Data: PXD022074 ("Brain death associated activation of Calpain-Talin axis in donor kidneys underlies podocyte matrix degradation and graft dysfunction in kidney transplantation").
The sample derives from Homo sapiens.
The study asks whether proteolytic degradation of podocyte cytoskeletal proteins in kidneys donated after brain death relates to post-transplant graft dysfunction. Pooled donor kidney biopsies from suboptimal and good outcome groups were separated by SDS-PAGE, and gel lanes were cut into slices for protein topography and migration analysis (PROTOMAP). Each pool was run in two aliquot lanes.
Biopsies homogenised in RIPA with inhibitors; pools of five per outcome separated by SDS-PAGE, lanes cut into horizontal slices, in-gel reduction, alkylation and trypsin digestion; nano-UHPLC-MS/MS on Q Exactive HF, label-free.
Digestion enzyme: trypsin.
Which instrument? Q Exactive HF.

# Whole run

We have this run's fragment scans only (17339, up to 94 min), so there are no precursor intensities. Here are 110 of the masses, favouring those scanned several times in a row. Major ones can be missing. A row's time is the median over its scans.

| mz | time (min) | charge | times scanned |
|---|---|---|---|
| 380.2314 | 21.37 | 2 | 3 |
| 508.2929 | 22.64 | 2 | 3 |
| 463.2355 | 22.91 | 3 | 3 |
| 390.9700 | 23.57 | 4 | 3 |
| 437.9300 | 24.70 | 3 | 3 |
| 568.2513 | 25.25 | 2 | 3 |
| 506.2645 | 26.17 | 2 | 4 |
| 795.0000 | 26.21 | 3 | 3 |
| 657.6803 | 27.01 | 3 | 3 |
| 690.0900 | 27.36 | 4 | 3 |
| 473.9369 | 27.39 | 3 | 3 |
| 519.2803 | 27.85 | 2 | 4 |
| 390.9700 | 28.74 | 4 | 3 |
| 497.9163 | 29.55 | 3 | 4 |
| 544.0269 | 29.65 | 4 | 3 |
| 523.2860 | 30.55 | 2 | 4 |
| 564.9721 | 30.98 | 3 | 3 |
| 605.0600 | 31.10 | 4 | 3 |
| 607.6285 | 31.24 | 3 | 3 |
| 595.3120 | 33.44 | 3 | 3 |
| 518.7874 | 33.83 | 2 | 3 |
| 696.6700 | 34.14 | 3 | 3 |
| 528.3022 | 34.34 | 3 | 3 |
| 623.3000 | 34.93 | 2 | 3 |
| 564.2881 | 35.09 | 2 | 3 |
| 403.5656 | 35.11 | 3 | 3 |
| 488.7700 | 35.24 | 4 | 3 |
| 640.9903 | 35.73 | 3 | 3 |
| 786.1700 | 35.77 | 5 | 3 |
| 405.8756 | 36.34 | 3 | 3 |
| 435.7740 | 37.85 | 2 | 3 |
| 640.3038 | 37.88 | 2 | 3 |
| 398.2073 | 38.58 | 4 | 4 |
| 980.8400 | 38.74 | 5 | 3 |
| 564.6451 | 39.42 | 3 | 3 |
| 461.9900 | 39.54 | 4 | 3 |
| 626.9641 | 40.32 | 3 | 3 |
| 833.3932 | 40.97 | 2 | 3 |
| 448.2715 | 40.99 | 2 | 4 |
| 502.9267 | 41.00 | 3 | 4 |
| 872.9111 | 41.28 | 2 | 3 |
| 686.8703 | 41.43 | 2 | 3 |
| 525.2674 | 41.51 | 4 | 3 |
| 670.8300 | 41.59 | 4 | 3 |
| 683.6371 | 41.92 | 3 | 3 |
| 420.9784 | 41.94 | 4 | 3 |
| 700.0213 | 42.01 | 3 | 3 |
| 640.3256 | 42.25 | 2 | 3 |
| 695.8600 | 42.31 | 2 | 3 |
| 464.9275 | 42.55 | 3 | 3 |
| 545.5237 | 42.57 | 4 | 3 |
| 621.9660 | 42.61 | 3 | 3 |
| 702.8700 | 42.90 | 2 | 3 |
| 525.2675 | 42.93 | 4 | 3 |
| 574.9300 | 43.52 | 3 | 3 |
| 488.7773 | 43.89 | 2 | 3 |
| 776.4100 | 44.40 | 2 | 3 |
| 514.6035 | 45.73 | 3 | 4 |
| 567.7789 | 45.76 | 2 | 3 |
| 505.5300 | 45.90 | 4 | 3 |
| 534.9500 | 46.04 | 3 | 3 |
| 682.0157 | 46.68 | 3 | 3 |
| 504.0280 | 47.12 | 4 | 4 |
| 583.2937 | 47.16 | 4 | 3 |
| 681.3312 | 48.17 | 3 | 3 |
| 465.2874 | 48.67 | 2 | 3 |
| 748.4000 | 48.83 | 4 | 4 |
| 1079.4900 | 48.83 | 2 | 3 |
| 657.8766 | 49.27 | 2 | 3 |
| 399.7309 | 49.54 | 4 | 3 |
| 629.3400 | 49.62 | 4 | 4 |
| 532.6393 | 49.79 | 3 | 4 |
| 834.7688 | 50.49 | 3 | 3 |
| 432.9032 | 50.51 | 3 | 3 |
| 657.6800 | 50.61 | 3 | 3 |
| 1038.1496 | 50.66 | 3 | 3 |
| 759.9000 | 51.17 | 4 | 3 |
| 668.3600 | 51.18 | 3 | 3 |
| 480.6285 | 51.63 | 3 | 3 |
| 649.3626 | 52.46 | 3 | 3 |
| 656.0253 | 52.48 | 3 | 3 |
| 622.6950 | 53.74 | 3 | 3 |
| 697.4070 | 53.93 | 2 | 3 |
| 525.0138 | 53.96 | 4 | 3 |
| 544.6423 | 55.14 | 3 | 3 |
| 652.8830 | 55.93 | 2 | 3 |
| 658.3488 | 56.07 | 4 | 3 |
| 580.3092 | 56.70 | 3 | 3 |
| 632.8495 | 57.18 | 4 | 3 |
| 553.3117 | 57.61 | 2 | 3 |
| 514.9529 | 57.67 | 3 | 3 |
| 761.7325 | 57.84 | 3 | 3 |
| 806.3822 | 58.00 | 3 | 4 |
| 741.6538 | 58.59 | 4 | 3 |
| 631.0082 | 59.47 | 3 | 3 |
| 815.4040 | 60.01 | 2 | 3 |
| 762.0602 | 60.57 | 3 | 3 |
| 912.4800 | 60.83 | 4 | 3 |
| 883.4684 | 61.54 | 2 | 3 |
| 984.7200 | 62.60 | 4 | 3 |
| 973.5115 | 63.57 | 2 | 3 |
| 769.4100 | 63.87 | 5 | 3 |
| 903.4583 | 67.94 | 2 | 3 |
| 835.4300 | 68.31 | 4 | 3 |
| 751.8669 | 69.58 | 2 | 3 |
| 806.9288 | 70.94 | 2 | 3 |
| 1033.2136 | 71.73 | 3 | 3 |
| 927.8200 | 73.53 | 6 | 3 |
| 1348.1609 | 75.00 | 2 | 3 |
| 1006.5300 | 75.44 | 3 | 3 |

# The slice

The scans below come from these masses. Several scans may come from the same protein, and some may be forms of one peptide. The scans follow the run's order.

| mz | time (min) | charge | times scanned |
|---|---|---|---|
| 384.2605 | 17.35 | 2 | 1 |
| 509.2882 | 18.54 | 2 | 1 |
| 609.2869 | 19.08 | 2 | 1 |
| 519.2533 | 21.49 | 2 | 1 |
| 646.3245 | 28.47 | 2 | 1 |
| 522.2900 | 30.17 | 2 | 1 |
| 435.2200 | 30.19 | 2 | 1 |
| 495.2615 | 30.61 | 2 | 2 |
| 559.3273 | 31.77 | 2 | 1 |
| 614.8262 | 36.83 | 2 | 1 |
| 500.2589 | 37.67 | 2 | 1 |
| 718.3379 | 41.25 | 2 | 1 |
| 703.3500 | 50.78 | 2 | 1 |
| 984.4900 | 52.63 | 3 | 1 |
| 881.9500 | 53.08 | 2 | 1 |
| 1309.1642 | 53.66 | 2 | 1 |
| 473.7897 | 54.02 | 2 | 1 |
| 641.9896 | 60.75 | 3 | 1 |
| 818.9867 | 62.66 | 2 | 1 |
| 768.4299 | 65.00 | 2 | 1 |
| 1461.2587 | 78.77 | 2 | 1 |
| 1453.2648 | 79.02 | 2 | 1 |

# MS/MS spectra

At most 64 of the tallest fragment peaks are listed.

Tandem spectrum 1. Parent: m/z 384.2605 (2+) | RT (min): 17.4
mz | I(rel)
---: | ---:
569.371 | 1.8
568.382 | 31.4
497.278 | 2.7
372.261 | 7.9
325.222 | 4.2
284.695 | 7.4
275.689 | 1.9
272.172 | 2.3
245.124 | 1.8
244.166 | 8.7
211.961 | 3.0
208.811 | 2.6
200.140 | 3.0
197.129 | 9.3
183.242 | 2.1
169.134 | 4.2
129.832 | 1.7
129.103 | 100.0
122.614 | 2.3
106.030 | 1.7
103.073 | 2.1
Peptide matches:
- AKPVKPK (confidence 90%)
Fragment assignments: 244.17 is y2+ | 372.26 is y3+ | 568.38 is y5+ | 284.70 is y5++ | 200.14 is b2+ | 129.10 is y1-H2O+ | 325.22 is int(KPV)

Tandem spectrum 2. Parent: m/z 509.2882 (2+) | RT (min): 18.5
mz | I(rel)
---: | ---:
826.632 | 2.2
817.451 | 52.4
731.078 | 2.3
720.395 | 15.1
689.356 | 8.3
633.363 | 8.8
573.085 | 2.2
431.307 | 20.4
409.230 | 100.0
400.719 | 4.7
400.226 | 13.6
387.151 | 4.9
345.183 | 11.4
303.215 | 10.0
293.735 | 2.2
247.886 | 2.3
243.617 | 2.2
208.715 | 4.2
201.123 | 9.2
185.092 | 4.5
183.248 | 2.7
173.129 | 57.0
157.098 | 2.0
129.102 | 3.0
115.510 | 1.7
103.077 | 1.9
Peptide matches:
- SLPSSDKRK (confidence 99%)
Fragment assignments: 303.22 is y2+ | 431.31 is y3+ | 633.36 is y5+ | 720.40 is y6+ | 817.45 is y7+ | 409.23 is y7++ | 201.12 is b2+ | 129.10 is y1-H2O+ | 400.23 is y7-H2O++ | 400.72 is y7-NH3++ | 173.13 is a2+ | 157.10 is int(PS-CO) | 185.09 is int(PS) | 387.15 is int(PSSD)

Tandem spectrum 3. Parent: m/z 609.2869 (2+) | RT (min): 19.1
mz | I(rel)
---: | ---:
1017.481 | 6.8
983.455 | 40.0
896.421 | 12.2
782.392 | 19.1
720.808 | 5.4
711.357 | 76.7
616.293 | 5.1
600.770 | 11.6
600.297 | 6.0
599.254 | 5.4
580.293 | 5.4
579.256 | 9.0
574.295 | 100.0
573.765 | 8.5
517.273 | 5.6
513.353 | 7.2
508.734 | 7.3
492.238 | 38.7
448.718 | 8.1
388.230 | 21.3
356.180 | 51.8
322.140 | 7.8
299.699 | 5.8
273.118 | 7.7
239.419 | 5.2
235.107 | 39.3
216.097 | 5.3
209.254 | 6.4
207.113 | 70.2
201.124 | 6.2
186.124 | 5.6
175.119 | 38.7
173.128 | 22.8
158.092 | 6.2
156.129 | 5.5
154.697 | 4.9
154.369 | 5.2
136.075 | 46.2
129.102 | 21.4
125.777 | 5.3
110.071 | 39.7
Peptide matches:
- AYSNAHGEAAAR (confidence 99%)
Fragment assignments: 175.12 is y1+ | 388.23 is y4+ | 517.27 is y5+ | 574.30 is y6+ | 711.36 is y7+ | 356.18 is y7++ | 782.39 is y8+ | 896.42 is y9+ | 448.72 is y9++ | 983.46 is y10+ | 492.24 is y10++ | 573.77 is y11++ | 235.11 is b2+ | 322.14 is b3+ | 158.09 is y1-NH3+ | 207.11 is a2+ | 600.77 is prec-NH3++ | 273.12 is int(SNA) | 110.07 is Imm-H | 136.08 is Imm-Y

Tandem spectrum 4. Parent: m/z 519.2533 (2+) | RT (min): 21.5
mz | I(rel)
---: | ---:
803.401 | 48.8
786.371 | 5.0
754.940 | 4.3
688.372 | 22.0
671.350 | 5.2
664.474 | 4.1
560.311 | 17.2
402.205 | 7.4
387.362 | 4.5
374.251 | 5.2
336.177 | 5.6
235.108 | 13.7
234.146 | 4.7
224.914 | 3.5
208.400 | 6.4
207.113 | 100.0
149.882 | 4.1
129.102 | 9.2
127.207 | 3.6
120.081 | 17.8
Peptide matches:
- SFDQADRAK (confidence 99%)
Fragment assignments: 374.25 is y3+ | 560.31 is y5+ | 688.37 is y6+ | 803.40 is y7+ | 402.21 is y7++ | 235.11 is b2+ | 129.10 is y1-H2O+ | 671.35 is y6-NH3+ | 336.18 is y6-NH3++ | 786.37 is y7-NH3+ | 207.11 is a2+ | 120.08 is Imm-F

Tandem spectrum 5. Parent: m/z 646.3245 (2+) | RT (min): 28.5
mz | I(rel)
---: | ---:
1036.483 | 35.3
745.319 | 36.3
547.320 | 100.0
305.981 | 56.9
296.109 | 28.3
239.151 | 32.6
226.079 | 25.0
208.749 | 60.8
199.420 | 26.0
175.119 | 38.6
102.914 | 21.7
Peptide matches:
- VRDVC[Carbamidomethyl]DSIATR (confidence 90%)
Fragment assignments: 175.12 is y1+ | 547.32 is y5+ | 1036.48 is y9+ | 745.32 is b6+ | 239.15 is b2-NH3+

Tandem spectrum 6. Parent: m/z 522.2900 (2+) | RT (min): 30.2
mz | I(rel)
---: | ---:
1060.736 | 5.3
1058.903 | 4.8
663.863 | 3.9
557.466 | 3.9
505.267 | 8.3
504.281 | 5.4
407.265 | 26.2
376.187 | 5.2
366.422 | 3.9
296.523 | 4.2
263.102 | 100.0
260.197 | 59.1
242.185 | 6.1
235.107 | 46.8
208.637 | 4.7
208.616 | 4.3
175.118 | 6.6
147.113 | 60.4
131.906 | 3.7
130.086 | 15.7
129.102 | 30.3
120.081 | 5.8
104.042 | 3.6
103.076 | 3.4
Peptide matches: no peptide assigned

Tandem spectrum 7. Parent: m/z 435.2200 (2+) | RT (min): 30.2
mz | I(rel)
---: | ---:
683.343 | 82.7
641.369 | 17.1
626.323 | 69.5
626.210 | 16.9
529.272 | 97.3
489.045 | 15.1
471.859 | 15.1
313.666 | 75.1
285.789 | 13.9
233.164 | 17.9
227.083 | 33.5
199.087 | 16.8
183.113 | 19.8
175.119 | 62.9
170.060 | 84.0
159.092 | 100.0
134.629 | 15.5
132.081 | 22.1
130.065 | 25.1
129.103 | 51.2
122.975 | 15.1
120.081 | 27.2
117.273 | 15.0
Peptide matches:
- WGPPQER (confidence 90%)
Fragment assignments: 175.12 is y1+ | 529.27 is y4+ | 626.32 is y5+ | 313.67 is y5++ | 683.34 is y6+ | 159.09 is Imm-W

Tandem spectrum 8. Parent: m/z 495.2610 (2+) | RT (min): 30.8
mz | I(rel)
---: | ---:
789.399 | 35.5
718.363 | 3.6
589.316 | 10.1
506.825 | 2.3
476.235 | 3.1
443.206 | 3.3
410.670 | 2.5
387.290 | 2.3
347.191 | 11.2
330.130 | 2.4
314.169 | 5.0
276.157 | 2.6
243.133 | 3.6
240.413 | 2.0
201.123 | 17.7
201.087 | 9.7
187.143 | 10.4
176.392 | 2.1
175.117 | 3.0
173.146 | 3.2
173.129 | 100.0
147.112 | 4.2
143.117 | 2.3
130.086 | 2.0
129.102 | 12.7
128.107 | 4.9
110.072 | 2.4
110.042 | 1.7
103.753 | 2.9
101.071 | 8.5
Peptide matches:
- TVAELEAEK (confidence 99%)
Fragment assignments: 147.11 is y1+ | 276.16 is y2+ | 347.19 is y3+ | 476.24 is y4+ | 589.32 is y5+ | 718.36 is y6+ | 789.40 is y7+ | 201.12 is b2+ | 129.10 is y1-H2O+ | 130.09 is y1-NH3+ | 173.13 is a2+ | 201.09 is int(AE) | 243.13 is int(EL) | 314.17 is int(AEL) | 330.13 is int(EAE)

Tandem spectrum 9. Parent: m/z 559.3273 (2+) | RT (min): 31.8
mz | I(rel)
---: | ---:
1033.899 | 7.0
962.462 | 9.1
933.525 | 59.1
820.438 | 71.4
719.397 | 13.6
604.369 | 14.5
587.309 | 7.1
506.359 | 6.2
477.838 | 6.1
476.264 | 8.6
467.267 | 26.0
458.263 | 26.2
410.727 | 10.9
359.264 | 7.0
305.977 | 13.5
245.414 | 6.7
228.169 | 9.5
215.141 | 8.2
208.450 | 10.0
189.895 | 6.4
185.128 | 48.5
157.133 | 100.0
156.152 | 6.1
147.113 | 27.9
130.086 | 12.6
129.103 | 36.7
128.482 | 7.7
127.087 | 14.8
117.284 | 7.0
Peptide matches:
- ALLTDKESLK (confidence 99%)
Fragment assignments: 147.11 is y1+ | 476.26 is y4+ | 604.37 is y5+ | 719.40 is y6+ | 820.44 is y7+ | 410.73 is y7++ | 933.53 is y8+ | 467.27 is y8++ | 185.13 is b2+ | 129.10 is y1-H2O+ | 130.09 is y1-NH3+ | 458.26 is y4-H2O+ | 157.13 is a2+ | 215.14 is int(LT)

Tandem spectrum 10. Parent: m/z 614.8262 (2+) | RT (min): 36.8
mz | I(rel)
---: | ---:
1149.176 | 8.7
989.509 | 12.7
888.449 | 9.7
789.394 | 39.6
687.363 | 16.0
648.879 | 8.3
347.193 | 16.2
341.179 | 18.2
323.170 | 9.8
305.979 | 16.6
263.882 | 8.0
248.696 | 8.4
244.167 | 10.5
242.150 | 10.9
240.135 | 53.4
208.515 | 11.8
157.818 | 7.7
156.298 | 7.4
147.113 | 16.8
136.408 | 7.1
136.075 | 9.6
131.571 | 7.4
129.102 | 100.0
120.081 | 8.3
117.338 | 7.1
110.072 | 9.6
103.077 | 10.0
Compared with scan 8, this peptide measures about 239.13 Da heavier. The peaks in common include scan 8's y1+, y3+ and y7+.
Peptide matches:
- [Gln->pyro-Glu]-QKTVAELEAEK (confidence 99%)
Fragment assignments: 147.11 is y1+ | 347.19 is y3+ | 789.39 is y7+ | 989.51 is y9+ | 240.14 is b2+ | 341.18 is b3+ | 129.10 is y1-H2O+ | 323.17 is b3-H2O+

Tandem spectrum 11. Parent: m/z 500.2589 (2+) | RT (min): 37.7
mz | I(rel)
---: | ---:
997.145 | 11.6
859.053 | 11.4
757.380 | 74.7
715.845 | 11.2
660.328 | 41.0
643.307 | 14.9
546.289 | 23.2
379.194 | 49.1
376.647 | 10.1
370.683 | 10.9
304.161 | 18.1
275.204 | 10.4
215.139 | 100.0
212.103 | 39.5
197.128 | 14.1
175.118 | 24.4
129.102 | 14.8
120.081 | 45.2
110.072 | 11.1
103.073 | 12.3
Peptide matches:
- ELPNIEER (confidence 99%)
Fragment assignments: 175.12 is y1+ | 304.16 is y2+ | 546.29 is y4+ | 660.33 is y5+ | 757.38 is y6+ | 379.19 is y6++ | 643.31 is y5-NH3+ | 370.68 is y6-NH3++ | 215.14 is a2+ | 212.10 is int(PN)

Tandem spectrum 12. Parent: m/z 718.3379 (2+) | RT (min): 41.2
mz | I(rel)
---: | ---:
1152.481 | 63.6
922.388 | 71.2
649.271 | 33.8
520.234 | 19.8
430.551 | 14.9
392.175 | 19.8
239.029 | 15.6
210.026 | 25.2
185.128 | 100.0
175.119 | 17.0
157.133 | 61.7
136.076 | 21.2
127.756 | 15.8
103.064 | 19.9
Peptide matches:
- ALVTEC[Carbamidomethyl]LEQC[Carbamidomethyl]GR (confidence 99%)
Fragment assignments: 175.12 is y1+ | 392.18 is y3+ | 520.23 is y4+ | 649.27 is y5+ | 922.39 is y7+ | 1152.48 is y9+ | 185.13 is b2+ | 157.13 is a2+

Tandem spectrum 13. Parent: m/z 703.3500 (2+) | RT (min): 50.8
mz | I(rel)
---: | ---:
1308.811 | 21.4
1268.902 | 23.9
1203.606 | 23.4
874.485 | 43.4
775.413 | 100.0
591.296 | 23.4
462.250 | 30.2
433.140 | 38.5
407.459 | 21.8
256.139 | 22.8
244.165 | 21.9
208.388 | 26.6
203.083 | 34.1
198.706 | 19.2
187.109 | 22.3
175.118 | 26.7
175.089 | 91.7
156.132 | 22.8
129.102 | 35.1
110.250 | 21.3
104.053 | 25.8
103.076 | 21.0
Peptide matches:
- MADDVVAIESEVK (confidence 99%)
Fragment assignments: 462.25 is y4+ | 591.30 is y5+ | 775.41 is y7+ | 874.49 is y8+ | 1203.61 is y11+ | 203.08 is b2+ | 433.14 is b4+ | 129.10 is y1-H2O+ | 175.09 is a2+ | 104.05 is Imm-M

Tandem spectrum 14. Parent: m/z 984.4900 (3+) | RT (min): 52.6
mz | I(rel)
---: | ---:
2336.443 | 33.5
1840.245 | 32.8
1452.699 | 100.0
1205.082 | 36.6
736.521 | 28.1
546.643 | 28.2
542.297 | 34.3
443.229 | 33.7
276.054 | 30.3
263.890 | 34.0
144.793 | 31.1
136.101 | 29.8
Peptide matches:
- SIQNVPESSGAVETVPAFQEITSM[Oxidation]KER selected as M+1 (confidence 40%)
- SIQNVPESSGAVETVP[Oxidation]AFQEITSMKER selected as M+1 (confidence 15%)
- something else (confidence 45%)
Fragment assignments (best match): 1452.70 is y12+ | 1205.08 is y22++ | 443.23 is b4+ | 542.30 is b5+

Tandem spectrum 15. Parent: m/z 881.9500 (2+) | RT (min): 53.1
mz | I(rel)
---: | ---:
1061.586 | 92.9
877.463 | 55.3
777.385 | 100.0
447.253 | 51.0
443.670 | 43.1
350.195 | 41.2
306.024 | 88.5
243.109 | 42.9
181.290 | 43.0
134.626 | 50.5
Peptide matches:
- AGNQSMIALTTDLQATK (confidence 90%)
Fragment assignments: 447.25 is y4+ | 877.46 is y8+ | 1061.59 is y10+ | 243.11 is b3+

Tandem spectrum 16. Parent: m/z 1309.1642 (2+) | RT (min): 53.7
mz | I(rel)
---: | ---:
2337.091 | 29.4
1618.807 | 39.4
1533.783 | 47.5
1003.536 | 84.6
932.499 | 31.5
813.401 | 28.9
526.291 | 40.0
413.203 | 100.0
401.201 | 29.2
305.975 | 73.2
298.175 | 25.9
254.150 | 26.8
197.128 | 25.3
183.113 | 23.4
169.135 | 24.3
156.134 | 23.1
Peptide matches:
- LSAEPVTDLSASDTQVAQENTLTVK (confidence 60%)
- something else (confidence 40%)
Fragment assignments: 932.50 is y8+ | 1003.54 is y9+ | 401.20 is b4+ | 813.40 is b8+ | 183.11 is b2-H2O+ | 254.15 is b3-H2O+ | 197.13 is int(PV) | 298.18 is int(PVT) | 413.20 is int(PVTD)

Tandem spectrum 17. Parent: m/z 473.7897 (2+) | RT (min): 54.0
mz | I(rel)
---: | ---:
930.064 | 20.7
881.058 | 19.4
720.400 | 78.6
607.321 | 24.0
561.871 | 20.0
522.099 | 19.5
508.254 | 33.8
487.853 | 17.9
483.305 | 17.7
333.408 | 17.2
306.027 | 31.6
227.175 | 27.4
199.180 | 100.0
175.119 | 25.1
Peptide matches:
- LILVGFER (confidence 99%)
Fragment assignments: 175.12 is y1+ | 508.25 is y4+ | 607.32 is y5+ | 720.40 is y6+ | 227.18 is b2+ | 199.18 is a2+

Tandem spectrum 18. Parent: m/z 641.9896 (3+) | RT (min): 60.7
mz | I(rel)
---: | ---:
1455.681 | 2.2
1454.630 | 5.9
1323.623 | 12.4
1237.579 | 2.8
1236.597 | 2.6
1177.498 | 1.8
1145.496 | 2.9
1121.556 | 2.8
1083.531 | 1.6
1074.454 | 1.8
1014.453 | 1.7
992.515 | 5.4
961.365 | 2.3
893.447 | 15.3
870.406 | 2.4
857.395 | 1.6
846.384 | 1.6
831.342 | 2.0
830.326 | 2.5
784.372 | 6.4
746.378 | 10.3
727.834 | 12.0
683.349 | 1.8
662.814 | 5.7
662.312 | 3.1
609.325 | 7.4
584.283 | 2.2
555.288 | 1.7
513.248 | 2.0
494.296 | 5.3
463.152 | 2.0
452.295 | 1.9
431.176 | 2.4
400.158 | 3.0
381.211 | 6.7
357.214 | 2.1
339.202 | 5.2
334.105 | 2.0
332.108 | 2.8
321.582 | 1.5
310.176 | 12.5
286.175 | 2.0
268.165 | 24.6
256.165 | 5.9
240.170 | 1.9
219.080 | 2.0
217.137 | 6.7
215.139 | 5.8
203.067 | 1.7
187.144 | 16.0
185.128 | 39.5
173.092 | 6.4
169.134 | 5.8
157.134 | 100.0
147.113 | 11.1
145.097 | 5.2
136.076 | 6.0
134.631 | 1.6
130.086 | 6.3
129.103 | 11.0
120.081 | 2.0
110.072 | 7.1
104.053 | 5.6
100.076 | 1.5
Peptide matches:
- AIATLMSDEVFHDIAYK (confidence 99%)
Fragment assignments: 147.11 is y1+ | 310.18 is y2+ | 381.21 is y3+ | 494.30 is y4+ | 609.33 is y5+ | 746.38 is y6+ | 893.45 is y7+ | 992.52 is y8+ | 1121.56 is y9+ | 1236.60 is y10+ | 1323.62 is y11+ | 662.31 is y11++ | 727.83 is y12++ | 784.37 is y13++ | 870.41 is y15++ | 185.13 is b2+ | 256.17 is b3+ | 357.21 is b4+ | 129.10 is y1-H2O+ | 130.09 is y1-NH3+ | 339.20 is b4-H2O+ | 452.30 is b5-H2O+ | 157.13 is a2+ | 145.10 is int(AT-CO) | 173.09 is int(AT) | 187.14 is int(TL-CO) | 203.07 is int(SD) | 215.14 is int(TL) | 219.08 is int(MS) | 268.17 is int(IAT-H2O) | 286.18 is int(IAT) | 332.11 is int(SDE) | 334.11 is int(MSD) | 400.16 is int(FHD) | 431.18 is int(SDEV) | 463.15 is int(MSDE) | 513.25 is int(EVFH) | 104.05 is Imm-M | 110.07 is Imm-H | 120.08 is Imm-F | 136.08 is Imm-Y

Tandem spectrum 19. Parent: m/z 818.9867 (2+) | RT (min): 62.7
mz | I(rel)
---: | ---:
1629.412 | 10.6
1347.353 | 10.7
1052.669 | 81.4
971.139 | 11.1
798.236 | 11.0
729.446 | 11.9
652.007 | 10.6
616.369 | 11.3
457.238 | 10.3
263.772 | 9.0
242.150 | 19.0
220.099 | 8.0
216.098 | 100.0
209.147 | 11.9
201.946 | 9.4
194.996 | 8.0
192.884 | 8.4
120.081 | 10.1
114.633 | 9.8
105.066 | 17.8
Peptide matches:
- SQLQQPLLINLEIK (confidence 90%)
Fragment assignments: 616.37 is y5+ | 729.45 is y6+ | 1052.67 is y9+ | 216.10 is b2+ | 457.24 is b4+ | 242.15 is int(QL)

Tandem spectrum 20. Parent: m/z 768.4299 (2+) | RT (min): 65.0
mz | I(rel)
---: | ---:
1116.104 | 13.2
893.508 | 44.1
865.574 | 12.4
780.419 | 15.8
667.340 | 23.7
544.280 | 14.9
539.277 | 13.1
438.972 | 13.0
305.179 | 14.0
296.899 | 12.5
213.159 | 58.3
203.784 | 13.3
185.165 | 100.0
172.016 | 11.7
Peptide matches:
- LVADMLLIQAYSAK (confidence 90%)
Fragment assignments: 305.18 is y3+ | 539.28 is y5+ | 667.34 is y6+ | 780.42 is y7+ | 893.51 is y8+ | 213.16 is b2+ | 185.17 is a2+

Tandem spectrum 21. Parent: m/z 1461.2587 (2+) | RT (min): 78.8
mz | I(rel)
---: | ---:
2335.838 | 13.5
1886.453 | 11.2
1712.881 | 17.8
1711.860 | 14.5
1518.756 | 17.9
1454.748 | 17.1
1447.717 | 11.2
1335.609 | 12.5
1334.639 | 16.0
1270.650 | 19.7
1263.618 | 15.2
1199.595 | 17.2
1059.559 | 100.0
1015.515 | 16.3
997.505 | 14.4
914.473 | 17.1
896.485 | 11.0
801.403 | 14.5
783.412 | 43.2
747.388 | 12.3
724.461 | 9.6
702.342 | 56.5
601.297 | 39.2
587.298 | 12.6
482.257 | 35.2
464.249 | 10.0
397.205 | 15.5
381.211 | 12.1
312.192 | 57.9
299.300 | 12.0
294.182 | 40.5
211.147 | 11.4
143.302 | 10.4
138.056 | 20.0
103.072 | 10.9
Peptide matches:
- TMPLTSTSLTIGSLALAGM[Oxidation]PFLTGFYSK (confidence 90%)
Fragment assignments: 397.21 is y3+ | 601.30 is y5+ | 702.34 is y6+ | 1059.56 is y9+ | 1263.62 is y11+ | 1334.64 is y12+ | 1447.72 is y13+ | 1518.76 is y14+ | 1199.60 is y11-CH4SO+ | 914.47 is b9-H2O+ | 1015.52 is b10-H2O+ | 294.18 is int(PLT-H2O) | 312.19 is int(PLT) | 587.30 is int(PLTSTS)

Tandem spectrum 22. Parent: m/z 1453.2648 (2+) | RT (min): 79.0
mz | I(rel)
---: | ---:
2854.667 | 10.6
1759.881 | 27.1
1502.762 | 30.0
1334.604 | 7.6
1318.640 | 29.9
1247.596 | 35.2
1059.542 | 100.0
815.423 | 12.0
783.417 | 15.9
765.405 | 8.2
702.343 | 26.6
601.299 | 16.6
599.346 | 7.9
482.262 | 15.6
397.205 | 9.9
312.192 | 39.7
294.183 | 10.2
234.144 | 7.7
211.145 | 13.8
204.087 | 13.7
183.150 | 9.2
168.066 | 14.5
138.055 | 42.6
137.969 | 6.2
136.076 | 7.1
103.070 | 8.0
Against scan 21, this peptide measures about 15.99 Da lighter. Shared peaks include that scan's y3+, y5+, y6+ and y9+. Shifted by that mass: that scan's y12+ to 1318.64, y14+ to 1502.76.
Peptide matches:
- TMPLTSTSLTIGSLALAGMPFLTGFYSK (confidence 90%)
Fragment assignments: 234.14 is y2+ | 397.21 is y3+ | 601.30 is y5+ | 702.34 is y6+ | 815.42 is y7+ | 1059.54 is y9+ | 1247.60 is y11+ | 1318.64 is y12+ | 1502.76 is y14+ | 1759.88 is y17+ | 211.15 is int(PL) | 312.19 is int(PLT) | 136.08 is Imm-Y

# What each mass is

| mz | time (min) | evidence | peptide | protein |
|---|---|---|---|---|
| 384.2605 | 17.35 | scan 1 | AKPVKPK | H1-0 |
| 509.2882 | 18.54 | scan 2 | SLPSSDKRK | SLC4A4 |
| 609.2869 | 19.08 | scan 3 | AYSNAHGEAAAR | SYNE2 |
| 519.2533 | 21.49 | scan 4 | SFDQADRAK | HUWE1 |
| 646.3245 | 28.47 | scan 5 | VRDVC[Carbamidomethyl]DSIATR | MYO7B |
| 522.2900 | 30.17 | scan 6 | unknown | - |
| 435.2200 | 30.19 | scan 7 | WGPPQER | SLC17A3 |
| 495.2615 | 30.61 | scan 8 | TVAELEAEK | NNT |
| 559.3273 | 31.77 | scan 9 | ALLTDKESLK | SYNE2 |
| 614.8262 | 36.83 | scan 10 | [Gln->pyro-Glu]-QKTVAELEAEK | NNT |
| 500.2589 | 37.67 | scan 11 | ELPNIEER | COL6A3 |
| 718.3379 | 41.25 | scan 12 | ALVTEC[Carbamidomethyl]LEQC[Carbamidomethyl]GR | SYNE2 |
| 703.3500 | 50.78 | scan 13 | MADDVVAIESEVK | SYNE2 |
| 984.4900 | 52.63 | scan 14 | SIQNVPESSGAVETVPAFQEITSM[Oxidation]KER selected as M+1 (only a guess) | SYNE2, if the peptide is right |
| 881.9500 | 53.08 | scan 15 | AGNQSMIALTTDLQATK | SYNE2 |
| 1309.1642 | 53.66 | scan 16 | LSAEPVTDLSASDTQVAQENTLTVK (uncertain) | SYNE2, if the peptide is right |
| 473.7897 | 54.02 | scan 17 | LILVGFER | MYO7B |
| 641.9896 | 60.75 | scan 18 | AIATLMSDEVFHDIAYK | SLC4A4 |
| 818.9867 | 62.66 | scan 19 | SQLQQPLLINLEIK | SYNE2 |
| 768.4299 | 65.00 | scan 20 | LVADMLLIQAYSAK | SYNE2 |
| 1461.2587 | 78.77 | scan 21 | TMPLTSTSLTIGSLALAGM[Oxidation]PFLTGFYSK | MT-ND5 |
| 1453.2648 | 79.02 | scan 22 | TMPLTSTSLTIGSLALAGMPFLTGFYSK | MT-ND5 |

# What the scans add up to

- Scans 2 and 18: 2 peptides of Electrogenic sodium bicarbonate cotransporter 1 (SLC4A4, Q9Y6R1). These scans cover residues 343-359 and 396-404 of its 1079 residues.
- Scans 3, 9, 12, 13, 15, 19 and 20: 7 peptides of Nesprin-2 (SYNE2, Q8WXH0). These scans cover residues 1521-1532, 2538-2547, 2660-2676, 3170-3183, 3888-3900, 4786-4799 and 5389-5400 of its 6885 residues. Scans 14 and 16 may belong here too.
- Scans 5 and 17: 2 peptides of Unconventional myosin-VIIb (MYO7B, Q6PIF6). These scans cover residues 808-815 and 1821-1831 of its 2116 residues.
- Scans 8 and 10: 2 peptides of NAD(P) transhydrogenase, mitochondrial (NNT, Q13423). These scans cover residues 452-462 of its 1086 residues.